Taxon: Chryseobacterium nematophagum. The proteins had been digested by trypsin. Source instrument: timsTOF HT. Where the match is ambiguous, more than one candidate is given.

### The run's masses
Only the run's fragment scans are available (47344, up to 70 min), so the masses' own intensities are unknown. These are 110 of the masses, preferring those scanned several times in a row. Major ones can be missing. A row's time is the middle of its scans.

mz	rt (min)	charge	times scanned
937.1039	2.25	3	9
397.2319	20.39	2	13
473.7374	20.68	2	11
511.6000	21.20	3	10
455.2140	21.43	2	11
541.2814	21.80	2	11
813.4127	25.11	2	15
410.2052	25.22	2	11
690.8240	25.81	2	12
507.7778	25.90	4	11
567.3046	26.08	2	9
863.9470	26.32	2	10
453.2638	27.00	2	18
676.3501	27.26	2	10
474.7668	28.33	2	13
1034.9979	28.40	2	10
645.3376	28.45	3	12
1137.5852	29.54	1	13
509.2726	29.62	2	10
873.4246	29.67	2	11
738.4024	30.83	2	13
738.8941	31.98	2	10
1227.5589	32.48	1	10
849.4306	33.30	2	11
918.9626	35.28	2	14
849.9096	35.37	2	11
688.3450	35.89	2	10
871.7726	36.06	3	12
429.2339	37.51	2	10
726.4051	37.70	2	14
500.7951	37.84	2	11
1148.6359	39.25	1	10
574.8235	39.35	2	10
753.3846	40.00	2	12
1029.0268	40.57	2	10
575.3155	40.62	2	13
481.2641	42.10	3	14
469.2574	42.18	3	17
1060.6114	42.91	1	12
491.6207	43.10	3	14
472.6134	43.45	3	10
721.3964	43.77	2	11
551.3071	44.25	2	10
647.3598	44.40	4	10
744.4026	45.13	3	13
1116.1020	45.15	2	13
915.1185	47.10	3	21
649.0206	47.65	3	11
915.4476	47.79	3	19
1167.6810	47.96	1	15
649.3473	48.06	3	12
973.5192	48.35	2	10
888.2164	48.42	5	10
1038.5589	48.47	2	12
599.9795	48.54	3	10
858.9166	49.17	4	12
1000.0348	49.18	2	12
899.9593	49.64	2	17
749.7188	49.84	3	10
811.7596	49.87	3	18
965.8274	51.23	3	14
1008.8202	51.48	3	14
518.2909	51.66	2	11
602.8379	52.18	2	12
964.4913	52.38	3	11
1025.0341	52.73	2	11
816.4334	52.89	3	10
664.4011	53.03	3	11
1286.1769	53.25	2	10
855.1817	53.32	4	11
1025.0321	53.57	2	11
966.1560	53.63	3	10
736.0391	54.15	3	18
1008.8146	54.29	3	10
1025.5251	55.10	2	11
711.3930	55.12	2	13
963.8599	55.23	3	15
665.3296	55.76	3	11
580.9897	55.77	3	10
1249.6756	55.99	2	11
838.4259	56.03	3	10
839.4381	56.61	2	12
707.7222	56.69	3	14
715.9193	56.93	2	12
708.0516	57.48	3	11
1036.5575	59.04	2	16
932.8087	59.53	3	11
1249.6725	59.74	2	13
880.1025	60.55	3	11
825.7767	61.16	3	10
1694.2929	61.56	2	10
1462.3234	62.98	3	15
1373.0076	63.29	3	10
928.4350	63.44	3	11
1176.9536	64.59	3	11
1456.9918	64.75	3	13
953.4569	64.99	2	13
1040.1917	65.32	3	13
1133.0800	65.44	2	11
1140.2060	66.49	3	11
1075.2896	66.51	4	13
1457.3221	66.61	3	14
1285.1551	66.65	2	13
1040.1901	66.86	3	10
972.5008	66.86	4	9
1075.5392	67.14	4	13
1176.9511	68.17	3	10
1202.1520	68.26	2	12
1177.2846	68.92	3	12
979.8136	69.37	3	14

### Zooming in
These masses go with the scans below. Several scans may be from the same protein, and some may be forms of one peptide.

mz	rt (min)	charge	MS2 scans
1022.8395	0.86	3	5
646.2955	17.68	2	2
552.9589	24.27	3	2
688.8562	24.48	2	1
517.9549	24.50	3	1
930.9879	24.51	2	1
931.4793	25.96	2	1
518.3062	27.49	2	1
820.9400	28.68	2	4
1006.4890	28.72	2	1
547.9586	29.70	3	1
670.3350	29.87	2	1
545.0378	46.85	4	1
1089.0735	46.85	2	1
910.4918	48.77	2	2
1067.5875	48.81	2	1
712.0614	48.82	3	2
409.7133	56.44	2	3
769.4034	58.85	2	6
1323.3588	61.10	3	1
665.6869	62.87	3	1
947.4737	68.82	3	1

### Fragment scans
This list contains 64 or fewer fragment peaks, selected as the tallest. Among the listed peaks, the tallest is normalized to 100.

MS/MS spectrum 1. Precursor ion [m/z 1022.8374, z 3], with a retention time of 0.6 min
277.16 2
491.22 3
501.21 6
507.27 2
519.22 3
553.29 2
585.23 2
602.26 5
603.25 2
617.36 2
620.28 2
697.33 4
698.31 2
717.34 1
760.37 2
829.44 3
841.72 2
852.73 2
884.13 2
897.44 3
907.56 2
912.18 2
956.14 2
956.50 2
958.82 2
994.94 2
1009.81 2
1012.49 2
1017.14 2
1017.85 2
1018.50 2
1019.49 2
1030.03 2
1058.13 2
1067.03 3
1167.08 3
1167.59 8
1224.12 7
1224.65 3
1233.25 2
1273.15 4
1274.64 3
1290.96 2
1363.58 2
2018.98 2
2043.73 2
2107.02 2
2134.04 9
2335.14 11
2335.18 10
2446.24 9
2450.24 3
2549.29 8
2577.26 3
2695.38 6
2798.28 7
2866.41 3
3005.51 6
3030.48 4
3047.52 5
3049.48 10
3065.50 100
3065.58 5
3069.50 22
Peptide call: no confident match

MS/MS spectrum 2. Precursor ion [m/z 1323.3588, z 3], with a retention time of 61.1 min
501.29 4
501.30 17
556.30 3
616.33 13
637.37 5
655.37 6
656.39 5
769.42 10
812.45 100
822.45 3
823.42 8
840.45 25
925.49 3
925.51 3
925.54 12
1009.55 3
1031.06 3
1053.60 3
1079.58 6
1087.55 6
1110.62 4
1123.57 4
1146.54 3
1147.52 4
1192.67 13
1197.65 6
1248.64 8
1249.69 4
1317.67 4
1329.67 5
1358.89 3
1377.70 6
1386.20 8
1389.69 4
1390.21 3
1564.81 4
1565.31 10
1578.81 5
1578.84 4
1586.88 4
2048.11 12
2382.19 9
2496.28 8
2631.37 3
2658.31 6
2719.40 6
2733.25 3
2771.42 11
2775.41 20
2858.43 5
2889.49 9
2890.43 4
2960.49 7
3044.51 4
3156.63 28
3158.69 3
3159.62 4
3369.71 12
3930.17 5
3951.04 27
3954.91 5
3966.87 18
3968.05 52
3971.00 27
Peptide call: NIINTVNAPAAIGPYSQANMANGVLYISGQIPVDPVTGK
Estimated confidence: high
Runners-up: none close
Protein: RidA family protein (D1631_01585, A0A3M7TCN2)
Labelled peaks: 501.30 y5; 556.30 b5; 616.33 y6; 637.37 b6-H2O; 655.37 b6; 769.42 b7; 812.45 y8; 822.45 b8-H2O; 823.42 b8-NH3; 840.45 b8; 925.54 y9; 1053.60 y10; 1079.58 b11; 1110.62 y11; 1192.67 b12; 1197.65 y12; 1249.69 b13; 1317.67 parent-NH3(3+); 1564.81 y31(2+); 1565.31 y31(2+) M+1; 1578.84 b16-H2O; 1586.88 y15; 2382.19 b24; 2658.31 b26; 2719.40 y26; 2771.42 b27; 2858.43 b28; 2889.49 y28; 2960.49 y29; 3156.63 b31; 3968.05 parent

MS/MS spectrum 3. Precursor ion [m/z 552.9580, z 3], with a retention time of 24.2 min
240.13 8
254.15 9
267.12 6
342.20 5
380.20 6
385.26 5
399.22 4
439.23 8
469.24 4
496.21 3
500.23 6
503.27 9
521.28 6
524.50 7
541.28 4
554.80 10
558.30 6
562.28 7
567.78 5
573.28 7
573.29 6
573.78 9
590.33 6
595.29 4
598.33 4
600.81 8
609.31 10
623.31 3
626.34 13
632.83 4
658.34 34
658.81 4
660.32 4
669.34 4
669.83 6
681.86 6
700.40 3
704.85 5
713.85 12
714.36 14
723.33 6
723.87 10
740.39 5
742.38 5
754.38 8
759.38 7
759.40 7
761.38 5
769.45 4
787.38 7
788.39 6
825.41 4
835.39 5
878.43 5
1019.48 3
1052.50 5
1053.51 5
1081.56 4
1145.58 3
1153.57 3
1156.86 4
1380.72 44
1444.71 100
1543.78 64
Peptide call: LVEGIEKETHQVM[+15.9949]K
Estimated confidence: very high
Runners-up: none close
Protein: RidA family protein (D1631_01585, A0A3M7TCN2)
Labelled peaks: 342.20 b3; 380.20 y6(2+); 399.22 b4; 439.23 y11(3+); 521.28 y4; 541.28 y9-CH4SO(2+); 573.29 y9(2+); 632.83 b11(2+); 658.34 y5; 713.85 y12-H2O(2+); 759.38 y6; 769.45 b7; 1145.58 y9; 1380.72 y12-CH4SO; 1444.71 y12; 1543.78 y13

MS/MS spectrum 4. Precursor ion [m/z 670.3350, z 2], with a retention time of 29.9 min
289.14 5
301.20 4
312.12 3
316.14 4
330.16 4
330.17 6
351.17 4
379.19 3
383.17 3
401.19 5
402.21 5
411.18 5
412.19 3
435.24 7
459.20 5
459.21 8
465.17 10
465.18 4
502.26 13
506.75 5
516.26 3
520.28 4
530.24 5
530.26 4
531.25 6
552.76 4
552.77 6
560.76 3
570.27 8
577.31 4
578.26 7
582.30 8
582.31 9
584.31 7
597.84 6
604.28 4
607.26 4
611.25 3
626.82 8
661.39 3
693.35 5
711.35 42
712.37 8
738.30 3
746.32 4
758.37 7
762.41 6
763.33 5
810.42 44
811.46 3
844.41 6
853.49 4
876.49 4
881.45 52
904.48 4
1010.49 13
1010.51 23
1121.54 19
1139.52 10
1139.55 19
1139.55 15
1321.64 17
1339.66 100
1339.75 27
Peptide call: SLEEAVEFC[+57.0215]KK
Estimated confidence: very high
Runners-up: none close
Protein: Hydrolase (D1631_10265, A0A3M7LAY2)
Labelled peaks: 330.17 b3; 435.24 y3; 459.21 b4; 530.24 b5; 570.27 y9(2+); 582.31 y4; 626.82 y10(2+); 693.35 y5-H2O; 711.35 y5; 758.37 b7; 810.42 y6; 881.45 y7; 1010.49 y8; 1121.54 y9-H2O; 1139.55 y9; 1339.66 parent

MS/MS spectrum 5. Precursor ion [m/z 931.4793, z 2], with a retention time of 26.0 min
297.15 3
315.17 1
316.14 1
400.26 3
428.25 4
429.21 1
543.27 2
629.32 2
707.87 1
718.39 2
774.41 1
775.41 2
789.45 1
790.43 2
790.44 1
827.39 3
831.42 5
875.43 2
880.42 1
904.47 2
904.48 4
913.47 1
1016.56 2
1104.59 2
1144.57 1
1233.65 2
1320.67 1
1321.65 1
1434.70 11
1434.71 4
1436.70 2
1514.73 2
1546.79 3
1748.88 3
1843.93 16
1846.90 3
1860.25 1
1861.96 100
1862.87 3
Peptide call: ISNINSESIN[+0.9840]ASKQEVK
Estimated confidence: low
Runners-up: ISNINSESINASKQ[+0.9840]EVK - very low
These differ only in where the modification sits.
Protein: Uncharacterized protein (D1632_14910, A0A3M7L7W7)
Labelled peaks under the best match: 297.15 b3-H2O; 315.17 b3; 400.26 a4; 428.25 b4; 629.32 b6; 774.41 y14(2+); 789.45 y7; 827.39 b8-H2O; 831.42 y15(2+); 904.48 y8; 1104.59 y10; 1144.57 b11; 1233.65 y11; 1320.67 y12; 1434.71 y13; 1748.88 y16; 1861.96 parent

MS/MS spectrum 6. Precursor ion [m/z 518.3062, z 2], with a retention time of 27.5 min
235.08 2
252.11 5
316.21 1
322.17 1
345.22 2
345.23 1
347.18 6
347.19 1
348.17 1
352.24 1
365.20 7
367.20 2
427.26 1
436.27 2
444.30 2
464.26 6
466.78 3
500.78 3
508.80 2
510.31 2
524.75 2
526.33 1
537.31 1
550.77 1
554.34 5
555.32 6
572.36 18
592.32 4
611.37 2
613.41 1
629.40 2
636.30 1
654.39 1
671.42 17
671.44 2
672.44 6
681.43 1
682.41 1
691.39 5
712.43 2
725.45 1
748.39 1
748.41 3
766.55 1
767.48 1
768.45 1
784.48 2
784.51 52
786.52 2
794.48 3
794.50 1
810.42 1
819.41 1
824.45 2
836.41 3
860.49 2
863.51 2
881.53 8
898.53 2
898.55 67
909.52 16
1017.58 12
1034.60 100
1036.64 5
Peptide call: HNLVQVGIR
Estimated confidence: very high
Runners-up: none close
Protein: Agmatinase (speB, A0A3M7LBE3)
Labelled peaks: 235.08 b2-NH3; 252.11 b2; 345.22 y3; 347.18 b3-H2O; 348.17 b3-NH3; 365.20 b3; 427.26 y4-NH3; 436.27 a4; 444.30 y4; 464.26 b4; 555.32 y5-NH3; 572.36 y5; 592.32 b5; 654.39 y6-NH3; 671.42 y6; 691.39 b6; 748.41 b7; 767.48 y7-NH3; 784.51 y7; 881.53 y8-NH3; 898.55 y8

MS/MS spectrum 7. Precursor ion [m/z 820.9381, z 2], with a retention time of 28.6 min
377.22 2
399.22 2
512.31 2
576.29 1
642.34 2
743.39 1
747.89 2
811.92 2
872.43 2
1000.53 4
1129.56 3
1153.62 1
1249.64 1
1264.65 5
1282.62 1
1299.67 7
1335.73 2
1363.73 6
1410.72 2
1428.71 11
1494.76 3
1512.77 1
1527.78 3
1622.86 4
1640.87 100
Relative to scan 3, the neutral mass is about 15.99 Da lighter. The peaks in common include scan 3's b4. Moved by the same mass: that scan's y5 to 642.34, y6 to 743.39, y9 to 1129.56, y12 to 1428.71, y13 to 1527.78.
Peptide call: LVEGIEKETHQVMK
Estimated confidence: very high
Runners-up: none close
Protein: RidA family protein (D1631_01585, A0A3M7TCN2)
Labelled peaks: 377.22 y3; 399.22 b4; 512.31 b5; 642.34 y5; 743.39 y6; 747.89 b13(2+); 872.43 y7; 1000.53 y8; 1129.56 y9; 1264.65 b11; 1299.67 y11; 1335.73 a12; 1363.73 b12; 1410.72 y12-H2O; 1428.71 y12; 1494.76 b13; 1527.78 y13; 1640.87 parent

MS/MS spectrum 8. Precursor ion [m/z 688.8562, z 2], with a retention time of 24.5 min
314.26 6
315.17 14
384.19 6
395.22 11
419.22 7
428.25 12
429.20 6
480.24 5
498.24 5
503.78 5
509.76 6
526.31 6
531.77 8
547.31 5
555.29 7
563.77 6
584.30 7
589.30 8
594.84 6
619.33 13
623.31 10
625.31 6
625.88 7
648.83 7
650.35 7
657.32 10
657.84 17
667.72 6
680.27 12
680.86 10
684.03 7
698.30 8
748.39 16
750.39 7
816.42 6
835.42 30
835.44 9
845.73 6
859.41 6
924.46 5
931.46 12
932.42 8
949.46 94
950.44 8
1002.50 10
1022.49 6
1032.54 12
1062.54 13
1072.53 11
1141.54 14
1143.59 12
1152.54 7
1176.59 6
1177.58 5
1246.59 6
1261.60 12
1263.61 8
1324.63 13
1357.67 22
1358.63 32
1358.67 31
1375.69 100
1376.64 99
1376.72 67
Peptide call: ISNINSESINASK
Estimated confidence: very high
Runners-up: none close
Protein: Uncharacterized protein (D1632_14910, A0A3M7L7W7)
Labelled peaks: 315.17 b3; 419.22 y4; 428.25 b4; 531.77 y10(2+); 619.33 y6; 623.31 y12-H2O(2+); 748.39 y7; 835.42 y8; 931.46 y9-H2O; 932.42 y9-NH3; 949.46 y9; 1062.54 y10; 1072.53 b10; 1176.59 y11; 1246.59 y12-NH3; 1263.61 y12

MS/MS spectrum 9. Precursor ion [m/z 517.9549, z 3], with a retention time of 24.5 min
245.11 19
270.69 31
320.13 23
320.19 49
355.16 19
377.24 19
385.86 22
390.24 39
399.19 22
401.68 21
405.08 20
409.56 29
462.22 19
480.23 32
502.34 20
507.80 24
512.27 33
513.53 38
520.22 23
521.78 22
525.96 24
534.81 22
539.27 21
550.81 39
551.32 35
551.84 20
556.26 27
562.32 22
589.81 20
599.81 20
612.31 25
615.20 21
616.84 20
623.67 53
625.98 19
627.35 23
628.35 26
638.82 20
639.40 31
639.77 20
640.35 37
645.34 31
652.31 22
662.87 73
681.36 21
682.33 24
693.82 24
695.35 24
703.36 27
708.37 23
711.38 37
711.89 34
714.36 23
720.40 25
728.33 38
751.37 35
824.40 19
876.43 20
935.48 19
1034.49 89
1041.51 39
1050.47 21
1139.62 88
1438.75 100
Peptide call: INALVSHADQIKDK
Estimated confidence: high
Runners-up: none close
Protein: Gliding motility protein GldM (D1631_15545, A0A3M7TLV2)
Labelled peaks: 245.11 y2-NH3; 390.24 y3; 512.27 y9-H2O(2+); 627.35 y11(2+); 662.87 y12(2+); 703.36 b13(2+); 711.38 y13-NH3(2+); 1438.75 y13

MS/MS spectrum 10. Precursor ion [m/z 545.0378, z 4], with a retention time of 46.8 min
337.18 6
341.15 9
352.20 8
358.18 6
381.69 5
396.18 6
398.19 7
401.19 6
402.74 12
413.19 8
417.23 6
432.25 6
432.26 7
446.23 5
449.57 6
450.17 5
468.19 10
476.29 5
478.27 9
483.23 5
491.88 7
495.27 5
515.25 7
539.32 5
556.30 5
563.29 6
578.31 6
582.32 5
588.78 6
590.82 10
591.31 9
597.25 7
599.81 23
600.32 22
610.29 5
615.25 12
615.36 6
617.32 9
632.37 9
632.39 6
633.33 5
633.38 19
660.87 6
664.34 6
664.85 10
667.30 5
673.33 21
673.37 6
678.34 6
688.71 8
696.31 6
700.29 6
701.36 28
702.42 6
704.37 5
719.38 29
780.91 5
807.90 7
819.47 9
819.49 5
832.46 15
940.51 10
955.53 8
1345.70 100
Peptide call: NDKLFTLFGGEHSVSIGSIR
Estimated confidence: high
Runners-up: none close
Protein: Agmatinase (speB, A0A3M7LBE3)
Labelled peaks: 341.15 b3-NH3; 358.18 b3; 432.26 y4; 478.27 y9(2+); 591.31 y12-NH3(2+); 599.81 y12(2+); 600.32 b5-H2O; 615.36 y6-NH3; 632.37 y6; 664.34 y13-H2O(2+); 664.85 y13-NH3(2+); 673.33 y13(2+); 701.36 b6-H2O; 719.38 b6; 807.90 b15-H2O(2+); 832.46 b7; 955.53 y9; 1345.70 y13

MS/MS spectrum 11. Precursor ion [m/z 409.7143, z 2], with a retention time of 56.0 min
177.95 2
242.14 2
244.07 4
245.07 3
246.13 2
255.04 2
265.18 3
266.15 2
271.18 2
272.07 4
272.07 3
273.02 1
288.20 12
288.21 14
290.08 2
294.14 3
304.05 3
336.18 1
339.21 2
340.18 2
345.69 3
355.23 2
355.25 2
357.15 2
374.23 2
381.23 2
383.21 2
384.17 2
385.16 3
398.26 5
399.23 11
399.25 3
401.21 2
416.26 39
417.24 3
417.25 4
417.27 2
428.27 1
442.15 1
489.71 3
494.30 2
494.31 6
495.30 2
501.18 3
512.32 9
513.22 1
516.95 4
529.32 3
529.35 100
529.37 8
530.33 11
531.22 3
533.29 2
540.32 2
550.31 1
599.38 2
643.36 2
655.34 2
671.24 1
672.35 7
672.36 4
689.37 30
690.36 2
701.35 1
Peptide call: no confident match

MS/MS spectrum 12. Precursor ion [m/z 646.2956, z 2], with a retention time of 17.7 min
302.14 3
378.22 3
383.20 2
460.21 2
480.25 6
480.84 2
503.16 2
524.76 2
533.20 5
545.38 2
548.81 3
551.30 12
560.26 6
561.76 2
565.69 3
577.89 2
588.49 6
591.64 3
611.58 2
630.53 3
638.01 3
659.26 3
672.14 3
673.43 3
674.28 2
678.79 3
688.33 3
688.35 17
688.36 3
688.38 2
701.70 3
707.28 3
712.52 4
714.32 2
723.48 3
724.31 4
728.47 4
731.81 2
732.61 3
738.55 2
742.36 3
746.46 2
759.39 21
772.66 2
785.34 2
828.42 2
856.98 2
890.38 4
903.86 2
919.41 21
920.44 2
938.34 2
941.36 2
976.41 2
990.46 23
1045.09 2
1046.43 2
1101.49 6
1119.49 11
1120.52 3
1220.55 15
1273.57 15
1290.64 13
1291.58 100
Peptide call: ATEAC[+57.0215]AHAYAAR
Estimated confidence: very high
Runners-up: none close
Protein: 3-hydroxy-3-methylglutaryl coenzyme A reductase (D1632_16765, A0A3M7L5U3)
Labelled peaks: 302.14 b3; 460.21 y8(2+); 480.25 y4; 533.20 b5; 551.30 y5; 560.26 y10(2+); 688.35 y6; 742.36 y7-NH3; 759.39 y7; 919.41 y8; 990.46 y9; 1046.43 b10; 1101.49 y10-H2O; 1119.49 y10; 1220.55 y11; 1291.58 parent

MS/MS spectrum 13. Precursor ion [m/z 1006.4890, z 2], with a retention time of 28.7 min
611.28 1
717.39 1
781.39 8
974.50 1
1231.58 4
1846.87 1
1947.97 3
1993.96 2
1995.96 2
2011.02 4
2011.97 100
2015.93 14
Peptide call: M[+15.9949]KTYAGIPEENATLENSK
Estimated confidence: low
Runners-up: none close
Protein: Agmatinase (speB, A0A3M7LBE3), if the peptide is right
Labelled peaks: 611.28 b5; 717.39 b7-CH4SO; 781.39 b7; 1231.58 y11; 2011.97 parent

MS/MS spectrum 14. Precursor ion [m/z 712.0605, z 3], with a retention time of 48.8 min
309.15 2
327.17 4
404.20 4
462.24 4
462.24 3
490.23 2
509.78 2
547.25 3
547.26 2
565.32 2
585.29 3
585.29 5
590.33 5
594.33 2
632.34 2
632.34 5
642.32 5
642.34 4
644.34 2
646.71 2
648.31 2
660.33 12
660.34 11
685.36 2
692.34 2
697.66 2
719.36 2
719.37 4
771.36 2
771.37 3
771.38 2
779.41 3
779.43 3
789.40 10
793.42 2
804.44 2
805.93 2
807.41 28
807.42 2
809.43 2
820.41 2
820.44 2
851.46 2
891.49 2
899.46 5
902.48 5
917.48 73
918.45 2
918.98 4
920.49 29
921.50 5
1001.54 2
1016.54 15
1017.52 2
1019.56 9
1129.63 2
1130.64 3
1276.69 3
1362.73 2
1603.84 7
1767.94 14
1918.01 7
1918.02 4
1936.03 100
Peptide call: VVPAGTYGLFIVPTEKEWK
Estimated confidence: very high
Runners-up: none close
Protein: DUF2911 domain-containing protein (D1632_09530, A0A3M7LCW6)
Labelled peaks: 327.17 internal-PAGT; 462.24 y3; 490.23 internal-PAGTY; 547.25 internal-PAGTYG; 565.32 y9(2+); 585.29 internal-PTEKE; 590.33 y4; 719.37 y5; 771.37 internal-PTEKEW; 820.41 y6; 899.46 y7-H2O; 917.48 y7; 1016.54 y8; 1129.63 y9; 1276.69 y10; 1767.94 y15; 1918.01 y17-H2O; 1936.03 y17

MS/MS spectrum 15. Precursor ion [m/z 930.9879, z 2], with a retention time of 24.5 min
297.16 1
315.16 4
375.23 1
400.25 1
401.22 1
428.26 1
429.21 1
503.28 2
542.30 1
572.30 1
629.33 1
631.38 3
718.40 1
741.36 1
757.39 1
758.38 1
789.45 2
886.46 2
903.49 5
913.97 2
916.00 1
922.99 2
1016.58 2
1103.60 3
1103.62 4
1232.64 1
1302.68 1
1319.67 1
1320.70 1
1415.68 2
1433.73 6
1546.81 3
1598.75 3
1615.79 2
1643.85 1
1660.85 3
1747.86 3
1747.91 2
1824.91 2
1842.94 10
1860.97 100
Against scan 8, the neutral mass is about 484.26 Da heavier. Shared peaks include that scan's b3 and b4. Shifted by that mass: scan 8's y4 to 903.49 (y8 here), y6 to 1103.60 (y10 here), y7 to 1232.64 (y11 here), y8 to 1319.67 (y12 here), y9 to 1433.73 (y13 here).
Peptide call: ISNINSESINASKQEVK
Estimated confidence: very high
Runners-up: none close
Protein: Uncharacterized protein (D1632_14910, A0A3M7L7W7)
Labelled peaks: 315.16 b3; 375.23 y3; 428.26 b4; 503.28 y4; 542.30 b5; 629.33 b6; 631.38 y5; 718.40 y6; 758.38 b7; 789.45 y7; 886.46 y8-NH3; 903.49 y8; 1016.58 y9; 1103.60 y10; 1232.64 y11; 1302.68 y12-NH3; 1319.67 y12; 1433.73 y13; 1546.81 y14; 1598.75 b15-NH3; 1615.79 b15; 1643.85 y15-NH3; 1660.85 y15; 1747.86 y16; 1860.97 parent

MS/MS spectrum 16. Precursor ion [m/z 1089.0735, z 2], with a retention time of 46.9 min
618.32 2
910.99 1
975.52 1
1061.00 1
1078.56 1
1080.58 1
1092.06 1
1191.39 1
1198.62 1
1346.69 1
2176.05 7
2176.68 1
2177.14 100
Peptide call: NDKLFTLFGGEHSVSIGSIR
Estimated confidence: low
Runners-up: none close
Protein: Agmatinase (speB, A0A3M7LBE3), if the peptide is right
Labelled peaks: 618.32 b5; 1198.62 y12; 2177.14 parent

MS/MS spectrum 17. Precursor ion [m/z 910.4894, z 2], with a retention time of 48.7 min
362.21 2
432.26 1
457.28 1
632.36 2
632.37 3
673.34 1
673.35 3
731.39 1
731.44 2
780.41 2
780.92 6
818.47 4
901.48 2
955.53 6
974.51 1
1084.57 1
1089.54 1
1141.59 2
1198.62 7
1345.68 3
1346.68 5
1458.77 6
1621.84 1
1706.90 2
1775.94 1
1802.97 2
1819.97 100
Relative to scan 10, this peptide measures about 357.16 Da lighter. Recurring here: scan 10's y4, y6, y9 and y13.
Peptide call: LFTLFGGEHSVSIGSIR
Estimated confidence: very high
Runners-up: none close
Protein: Agmatinase (speB, A0A3M7LBE3)
Labelled peaks: 362.21 b3; 432.26 y4; 457.28 b4-H2O; 632.37 y6; 673.35 y13(2+); 731.44 y7; 780.41 y15(2+); 818.47 y8; 901.48 parent-H2O(2+); 955.53 y9; 1084.57 y10; 1089.54 b10; 1141.59 y11; 1198.62 y12; 1345.68 y13; 1346.68 y13 M+1; 1458.77 y14; 1706.90 y16; 1819.97 parent

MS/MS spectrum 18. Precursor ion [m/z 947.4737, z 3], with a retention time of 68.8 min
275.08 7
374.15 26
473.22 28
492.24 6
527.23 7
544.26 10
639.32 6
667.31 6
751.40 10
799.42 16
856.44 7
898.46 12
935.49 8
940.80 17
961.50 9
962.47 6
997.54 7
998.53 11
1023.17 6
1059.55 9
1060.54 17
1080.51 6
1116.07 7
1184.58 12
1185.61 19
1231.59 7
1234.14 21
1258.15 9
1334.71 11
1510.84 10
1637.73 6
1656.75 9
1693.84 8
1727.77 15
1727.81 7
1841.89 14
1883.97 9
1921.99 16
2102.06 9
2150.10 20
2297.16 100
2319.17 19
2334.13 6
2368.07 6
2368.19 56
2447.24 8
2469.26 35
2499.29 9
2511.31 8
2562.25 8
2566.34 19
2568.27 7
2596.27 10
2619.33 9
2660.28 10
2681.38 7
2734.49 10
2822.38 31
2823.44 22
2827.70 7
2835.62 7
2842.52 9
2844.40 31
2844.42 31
Peptide call: C[+57.0215]NVVAFDIVELMDSPMAKPSAFLASK
Estimated confidence: high
Runners-up: none close
Protein: Agmatinase (speB, A0A3M7LBE3)
Labelled peaks: 275.08 b2; 374.15 b3; 473.22 b4; 527.23 b5-NH3; 544.26 b5; 961.50 y18(2+); 1184.58 y22(2+); 1234.14 y23(2+); 1334.71 y13; 1693.84 y16; 1921.99 y18; 2150.10 y20; 2297.16 y21; 2368.19 y22; 2566.34 y24

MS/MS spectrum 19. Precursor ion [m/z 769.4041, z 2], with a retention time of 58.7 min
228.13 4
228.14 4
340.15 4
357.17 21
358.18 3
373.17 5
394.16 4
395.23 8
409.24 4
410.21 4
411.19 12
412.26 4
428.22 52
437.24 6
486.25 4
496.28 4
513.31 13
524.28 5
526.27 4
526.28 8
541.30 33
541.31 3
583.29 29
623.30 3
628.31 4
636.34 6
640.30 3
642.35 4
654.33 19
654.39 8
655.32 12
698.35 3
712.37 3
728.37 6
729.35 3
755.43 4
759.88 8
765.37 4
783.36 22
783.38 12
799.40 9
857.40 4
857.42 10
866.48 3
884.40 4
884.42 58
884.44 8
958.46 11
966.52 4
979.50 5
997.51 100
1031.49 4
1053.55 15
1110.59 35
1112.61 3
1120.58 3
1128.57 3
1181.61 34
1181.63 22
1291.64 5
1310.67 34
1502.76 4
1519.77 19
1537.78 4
Peptide call: NLEAILTEAGMTFK
Estimated confidence: very high
Runners-up: none close
Protein: RidA family protein (D1631_01585, A0A3M7TCN2)
Labelled peaks: 228.13 b2; 340.15 b3-NH3; 357.17 b3; 395.23 y3; 410.21 b4-H2O; 411.19 b4-NH3; 428.22 b4; 513.31 a5; 524.28 b5-NH3; 526.27 y4; 541.30 b5; 583.29 y5; 654.33 y6; 654.39 b6; 712.37 y13(2+); 755.43 b7; 765.37 y7-H2O; 783.38 y7; 866.48 b8-H2O; 884.42 y8; 979.50 y9-H2O; 997.51 y9; 1110.59 y10; 1181.63 y11; 1310.67 y12

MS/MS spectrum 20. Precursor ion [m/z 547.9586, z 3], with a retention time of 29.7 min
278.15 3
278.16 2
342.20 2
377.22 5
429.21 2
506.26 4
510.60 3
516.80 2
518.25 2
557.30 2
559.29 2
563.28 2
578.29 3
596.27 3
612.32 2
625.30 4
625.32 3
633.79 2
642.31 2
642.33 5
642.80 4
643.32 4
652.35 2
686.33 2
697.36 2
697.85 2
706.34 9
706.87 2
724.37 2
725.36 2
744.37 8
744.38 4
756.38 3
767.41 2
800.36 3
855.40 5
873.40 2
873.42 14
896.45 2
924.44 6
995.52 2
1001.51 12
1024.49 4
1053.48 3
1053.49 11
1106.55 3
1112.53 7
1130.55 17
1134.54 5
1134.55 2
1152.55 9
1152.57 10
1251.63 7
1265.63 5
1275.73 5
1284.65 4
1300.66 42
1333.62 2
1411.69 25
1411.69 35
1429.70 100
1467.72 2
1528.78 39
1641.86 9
Against scan 7, this peptide measures about 0.99 Da heavier. Shared peaks include scan 7's y3. Moved by the same mass: that scan's b11 to 1265.63, y5 to 643.32, y6 to 744.37, y7 to 873.42, y8 to 1001.51.
Peptide call: LVEGIEKETHQ[+0.9840]VMK
Estimated confidence: very high
Runners-up: none close
Protein: RidA family protein (D1631_01585, A0A3M7TCN2)
Labelled peaks: 278.15 y2; 342.20 b3; 377.22 y3; 506.26 y4; 642.33 y11-NH3(2+); 643.32 y5; 706.34 y12-H2O(2+); 744.37 y6; 756.38 y13-NH3(2+); 855.40 y7-H2O; 873.42 y7; 1001.51 y8; 1112.53 y9-H2O; 1130.55 y9; 1265.63 b11; 1300.66 y11; 1411.69 y12-H2O; 1429.70 y12; 1528.78 y13

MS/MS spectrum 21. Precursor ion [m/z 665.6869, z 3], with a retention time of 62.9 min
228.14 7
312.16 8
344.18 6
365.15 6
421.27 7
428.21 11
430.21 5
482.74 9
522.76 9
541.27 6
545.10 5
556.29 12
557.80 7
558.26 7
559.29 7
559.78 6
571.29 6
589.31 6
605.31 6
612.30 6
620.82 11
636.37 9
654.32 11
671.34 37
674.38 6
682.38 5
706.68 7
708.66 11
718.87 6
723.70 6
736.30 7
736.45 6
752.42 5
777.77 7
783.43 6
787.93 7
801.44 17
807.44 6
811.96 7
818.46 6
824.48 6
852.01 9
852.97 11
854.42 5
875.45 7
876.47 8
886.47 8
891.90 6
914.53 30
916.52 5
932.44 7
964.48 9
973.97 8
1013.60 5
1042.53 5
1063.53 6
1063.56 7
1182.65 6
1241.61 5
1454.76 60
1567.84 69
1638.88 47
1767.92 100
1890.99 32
Against scan 19, this peptide measures about 457.25 Da heavier. Shared peaks include that scan's b2 and b4. Shifted by that mass: that scan's y9 to 1454.76 (y13 here), y10 to 1567.84 (y14 here), y11 to 1638.88 (y15 here), y12 to 1767.92 (y16 here).
Peptide call: NLEAILTEAGM[+15.9949]TFKN[+0.9840]VVK
Estimated confidence: low
Runners-up: none close
Protein: RidA family protein (D1631_01585, A0A3M7TCN2), if the peptide is right
Labelled peaks: 228.14 b2; 344.18 internal-LTE; 428.21 b4; 556.29 y10(2+); 612.30 y11-NH3(2+); 620.82 y11(2+); 636.37 b6-H2O; 671.34 y12(2+); 718.87 y13-H2O(2+); 818.46 y7-H2O; 875.45 b16(2+); 1454.76 y13; 1567.84 y14; 1638.88 y15; 1767.92 y16

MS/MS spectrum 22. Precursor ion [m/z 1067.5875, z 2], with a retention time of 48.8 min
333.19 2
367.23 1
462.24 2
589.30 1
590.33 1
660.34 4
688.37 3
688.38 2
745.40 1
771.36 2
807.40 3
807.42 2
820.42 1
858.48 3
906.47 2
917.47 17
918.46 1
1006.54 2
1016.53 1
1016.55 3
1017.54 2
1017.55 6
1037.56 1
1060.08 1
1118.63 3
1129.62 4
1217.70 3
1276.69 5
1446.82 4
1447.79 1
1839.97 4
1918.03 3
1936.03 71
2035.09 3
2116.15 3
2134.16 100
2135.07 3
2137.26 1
The same neutral mass as scan 14, in a different charge state and at about the same time. The peaks in common include that scan's y3, y4, y6, y7, y8, y9, y10 and y17.
Peptide call: VVPAGTYGLFIVPTEKEWK
Estimated confidence: very high
Runners-up: none close
Protein: DUF2911 domain-containing protein (D1632_09530, A0A3M7LCW6)
Labelled peaks: 333.19 y2; 367.23 b4; 462.24 y3; 590.33 y4; 688.37 b7; 745.40 b8; 820.42 y6; 858.48 b9; 917.47 y7; 1016.55 y8; 1118.63 b11; 1129.62 y9; 1217.70 b12; 1276.69 y10; 1446.82 y12; 1918.03 y17-H2O; 1936.03 y17; 2035.09 y18; 2134.16 parent

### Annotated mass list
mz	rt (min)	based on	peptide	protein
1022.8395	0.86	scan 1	not assigned	-
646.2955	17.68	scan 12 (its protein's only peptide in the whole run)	ATEAC[+57.0215]AHAYAAR	3-hydroxy-3-methylglutaryl coenzyme A reductase (A0A3M7L5U3) (rests on one peptide)
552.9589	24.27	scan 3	LVEGIEKETHQVM[+15.9949]K	RidA family protein (A0A3M7TCN2)
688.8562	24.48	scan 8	ISNINSESINASK	Uncharacterized protein (A0A3M7L7W7)
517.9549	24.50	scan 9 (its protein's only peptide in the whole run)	INALVSHADQIKDK	Gliding motility protein GldM (A0A3M7TLV2) (rests on one peptide)
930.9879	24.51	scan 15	ISNINSESINASKQEVK	Uncharacterized protein (A0A3M7L7W7)
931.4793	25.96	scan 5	ISNINSESIN[+0.9840]ASKQEVK (site uncertain)	Uncharacterized protein (A0A3M7L7W7)
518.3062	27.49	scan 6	HNLVQVGIR	speB
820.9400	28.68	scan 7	LVEGIEKETHQVMK	RidA family protein (A0A3M7TCN2)
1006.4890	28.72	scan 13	M[+15.9949]KTYAGIPEENATLENSK (uncertain)	speB, if the peptide is right
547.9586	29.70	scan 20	LVEGIEKETHQ[+0.9840]VMK	RidA family protein (A0A3M7TCN2)
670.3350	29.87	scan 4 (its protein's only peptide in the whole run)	SLEEAVEFC[+57.0215]KK	Hydrolase (A0A3M7LAY2) (rests on one peptide)
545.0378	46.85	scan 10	NDKLFTLFGGEHSVSIGSIR	speB
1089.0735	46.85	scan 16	NDKLFTLFGGEHSVSIGSIR (uncertain)	speB, if the peptide is right
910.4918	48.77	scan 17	LFTLFGGEHSVSIGSIR	speB
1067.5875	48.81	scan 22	VVPAGTYGLFIVPTEKEWK	DUF2911 domain-containing protein (A0A3M7LCW6)
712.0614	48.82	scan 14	VVPAGTYGLFIVPTEKEWK	DUF2911 domain-containing protein (A0A3M7LCW6)
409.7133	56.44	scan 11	not assigned	-
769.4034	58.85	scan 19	NLEAILTEAGMTFK	RidA family protein (A0A3M7TCN2)
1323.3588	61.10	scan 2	NIINTVNAPAAIGPYSQANMANGVLYISGQIPVDPVTGK	RidA family protein (A0A3M7TCN2)
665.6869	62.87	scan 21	NLEAILTEAGM[+15.9949]TFKN[+0.9840]VVK (uncertain)	RidA family protein (A0A3M7TCN2), if the peptide is right
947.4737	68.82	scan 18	C[+57.0215]NVVAFDIVELMDSPMAKPSAFLASK	speB

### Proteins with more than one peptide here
- Scans 2, 3, 7, 19 and 20: 3 peptides of RidA family protein (D1631_01585, A0A3M7TCN2). These scans cover residues 3-69 of its 126 residues. Scan 21 may belong here too.
- Scans 5, 8 and 15: 2 peptides of Uncharacterized protein (D1632_14910, A0A3M7L7W7). These scans cover residues 467-483 of its 599 residues.
- Scans 6, 10, 17 and 18: 4 peptides of Agmatinase (speB, A0A3M7LBE3). These scans cover residues 95-114, 156-164 and 244-269 of its 284 residues. Scans 13 and 16 may belong here too.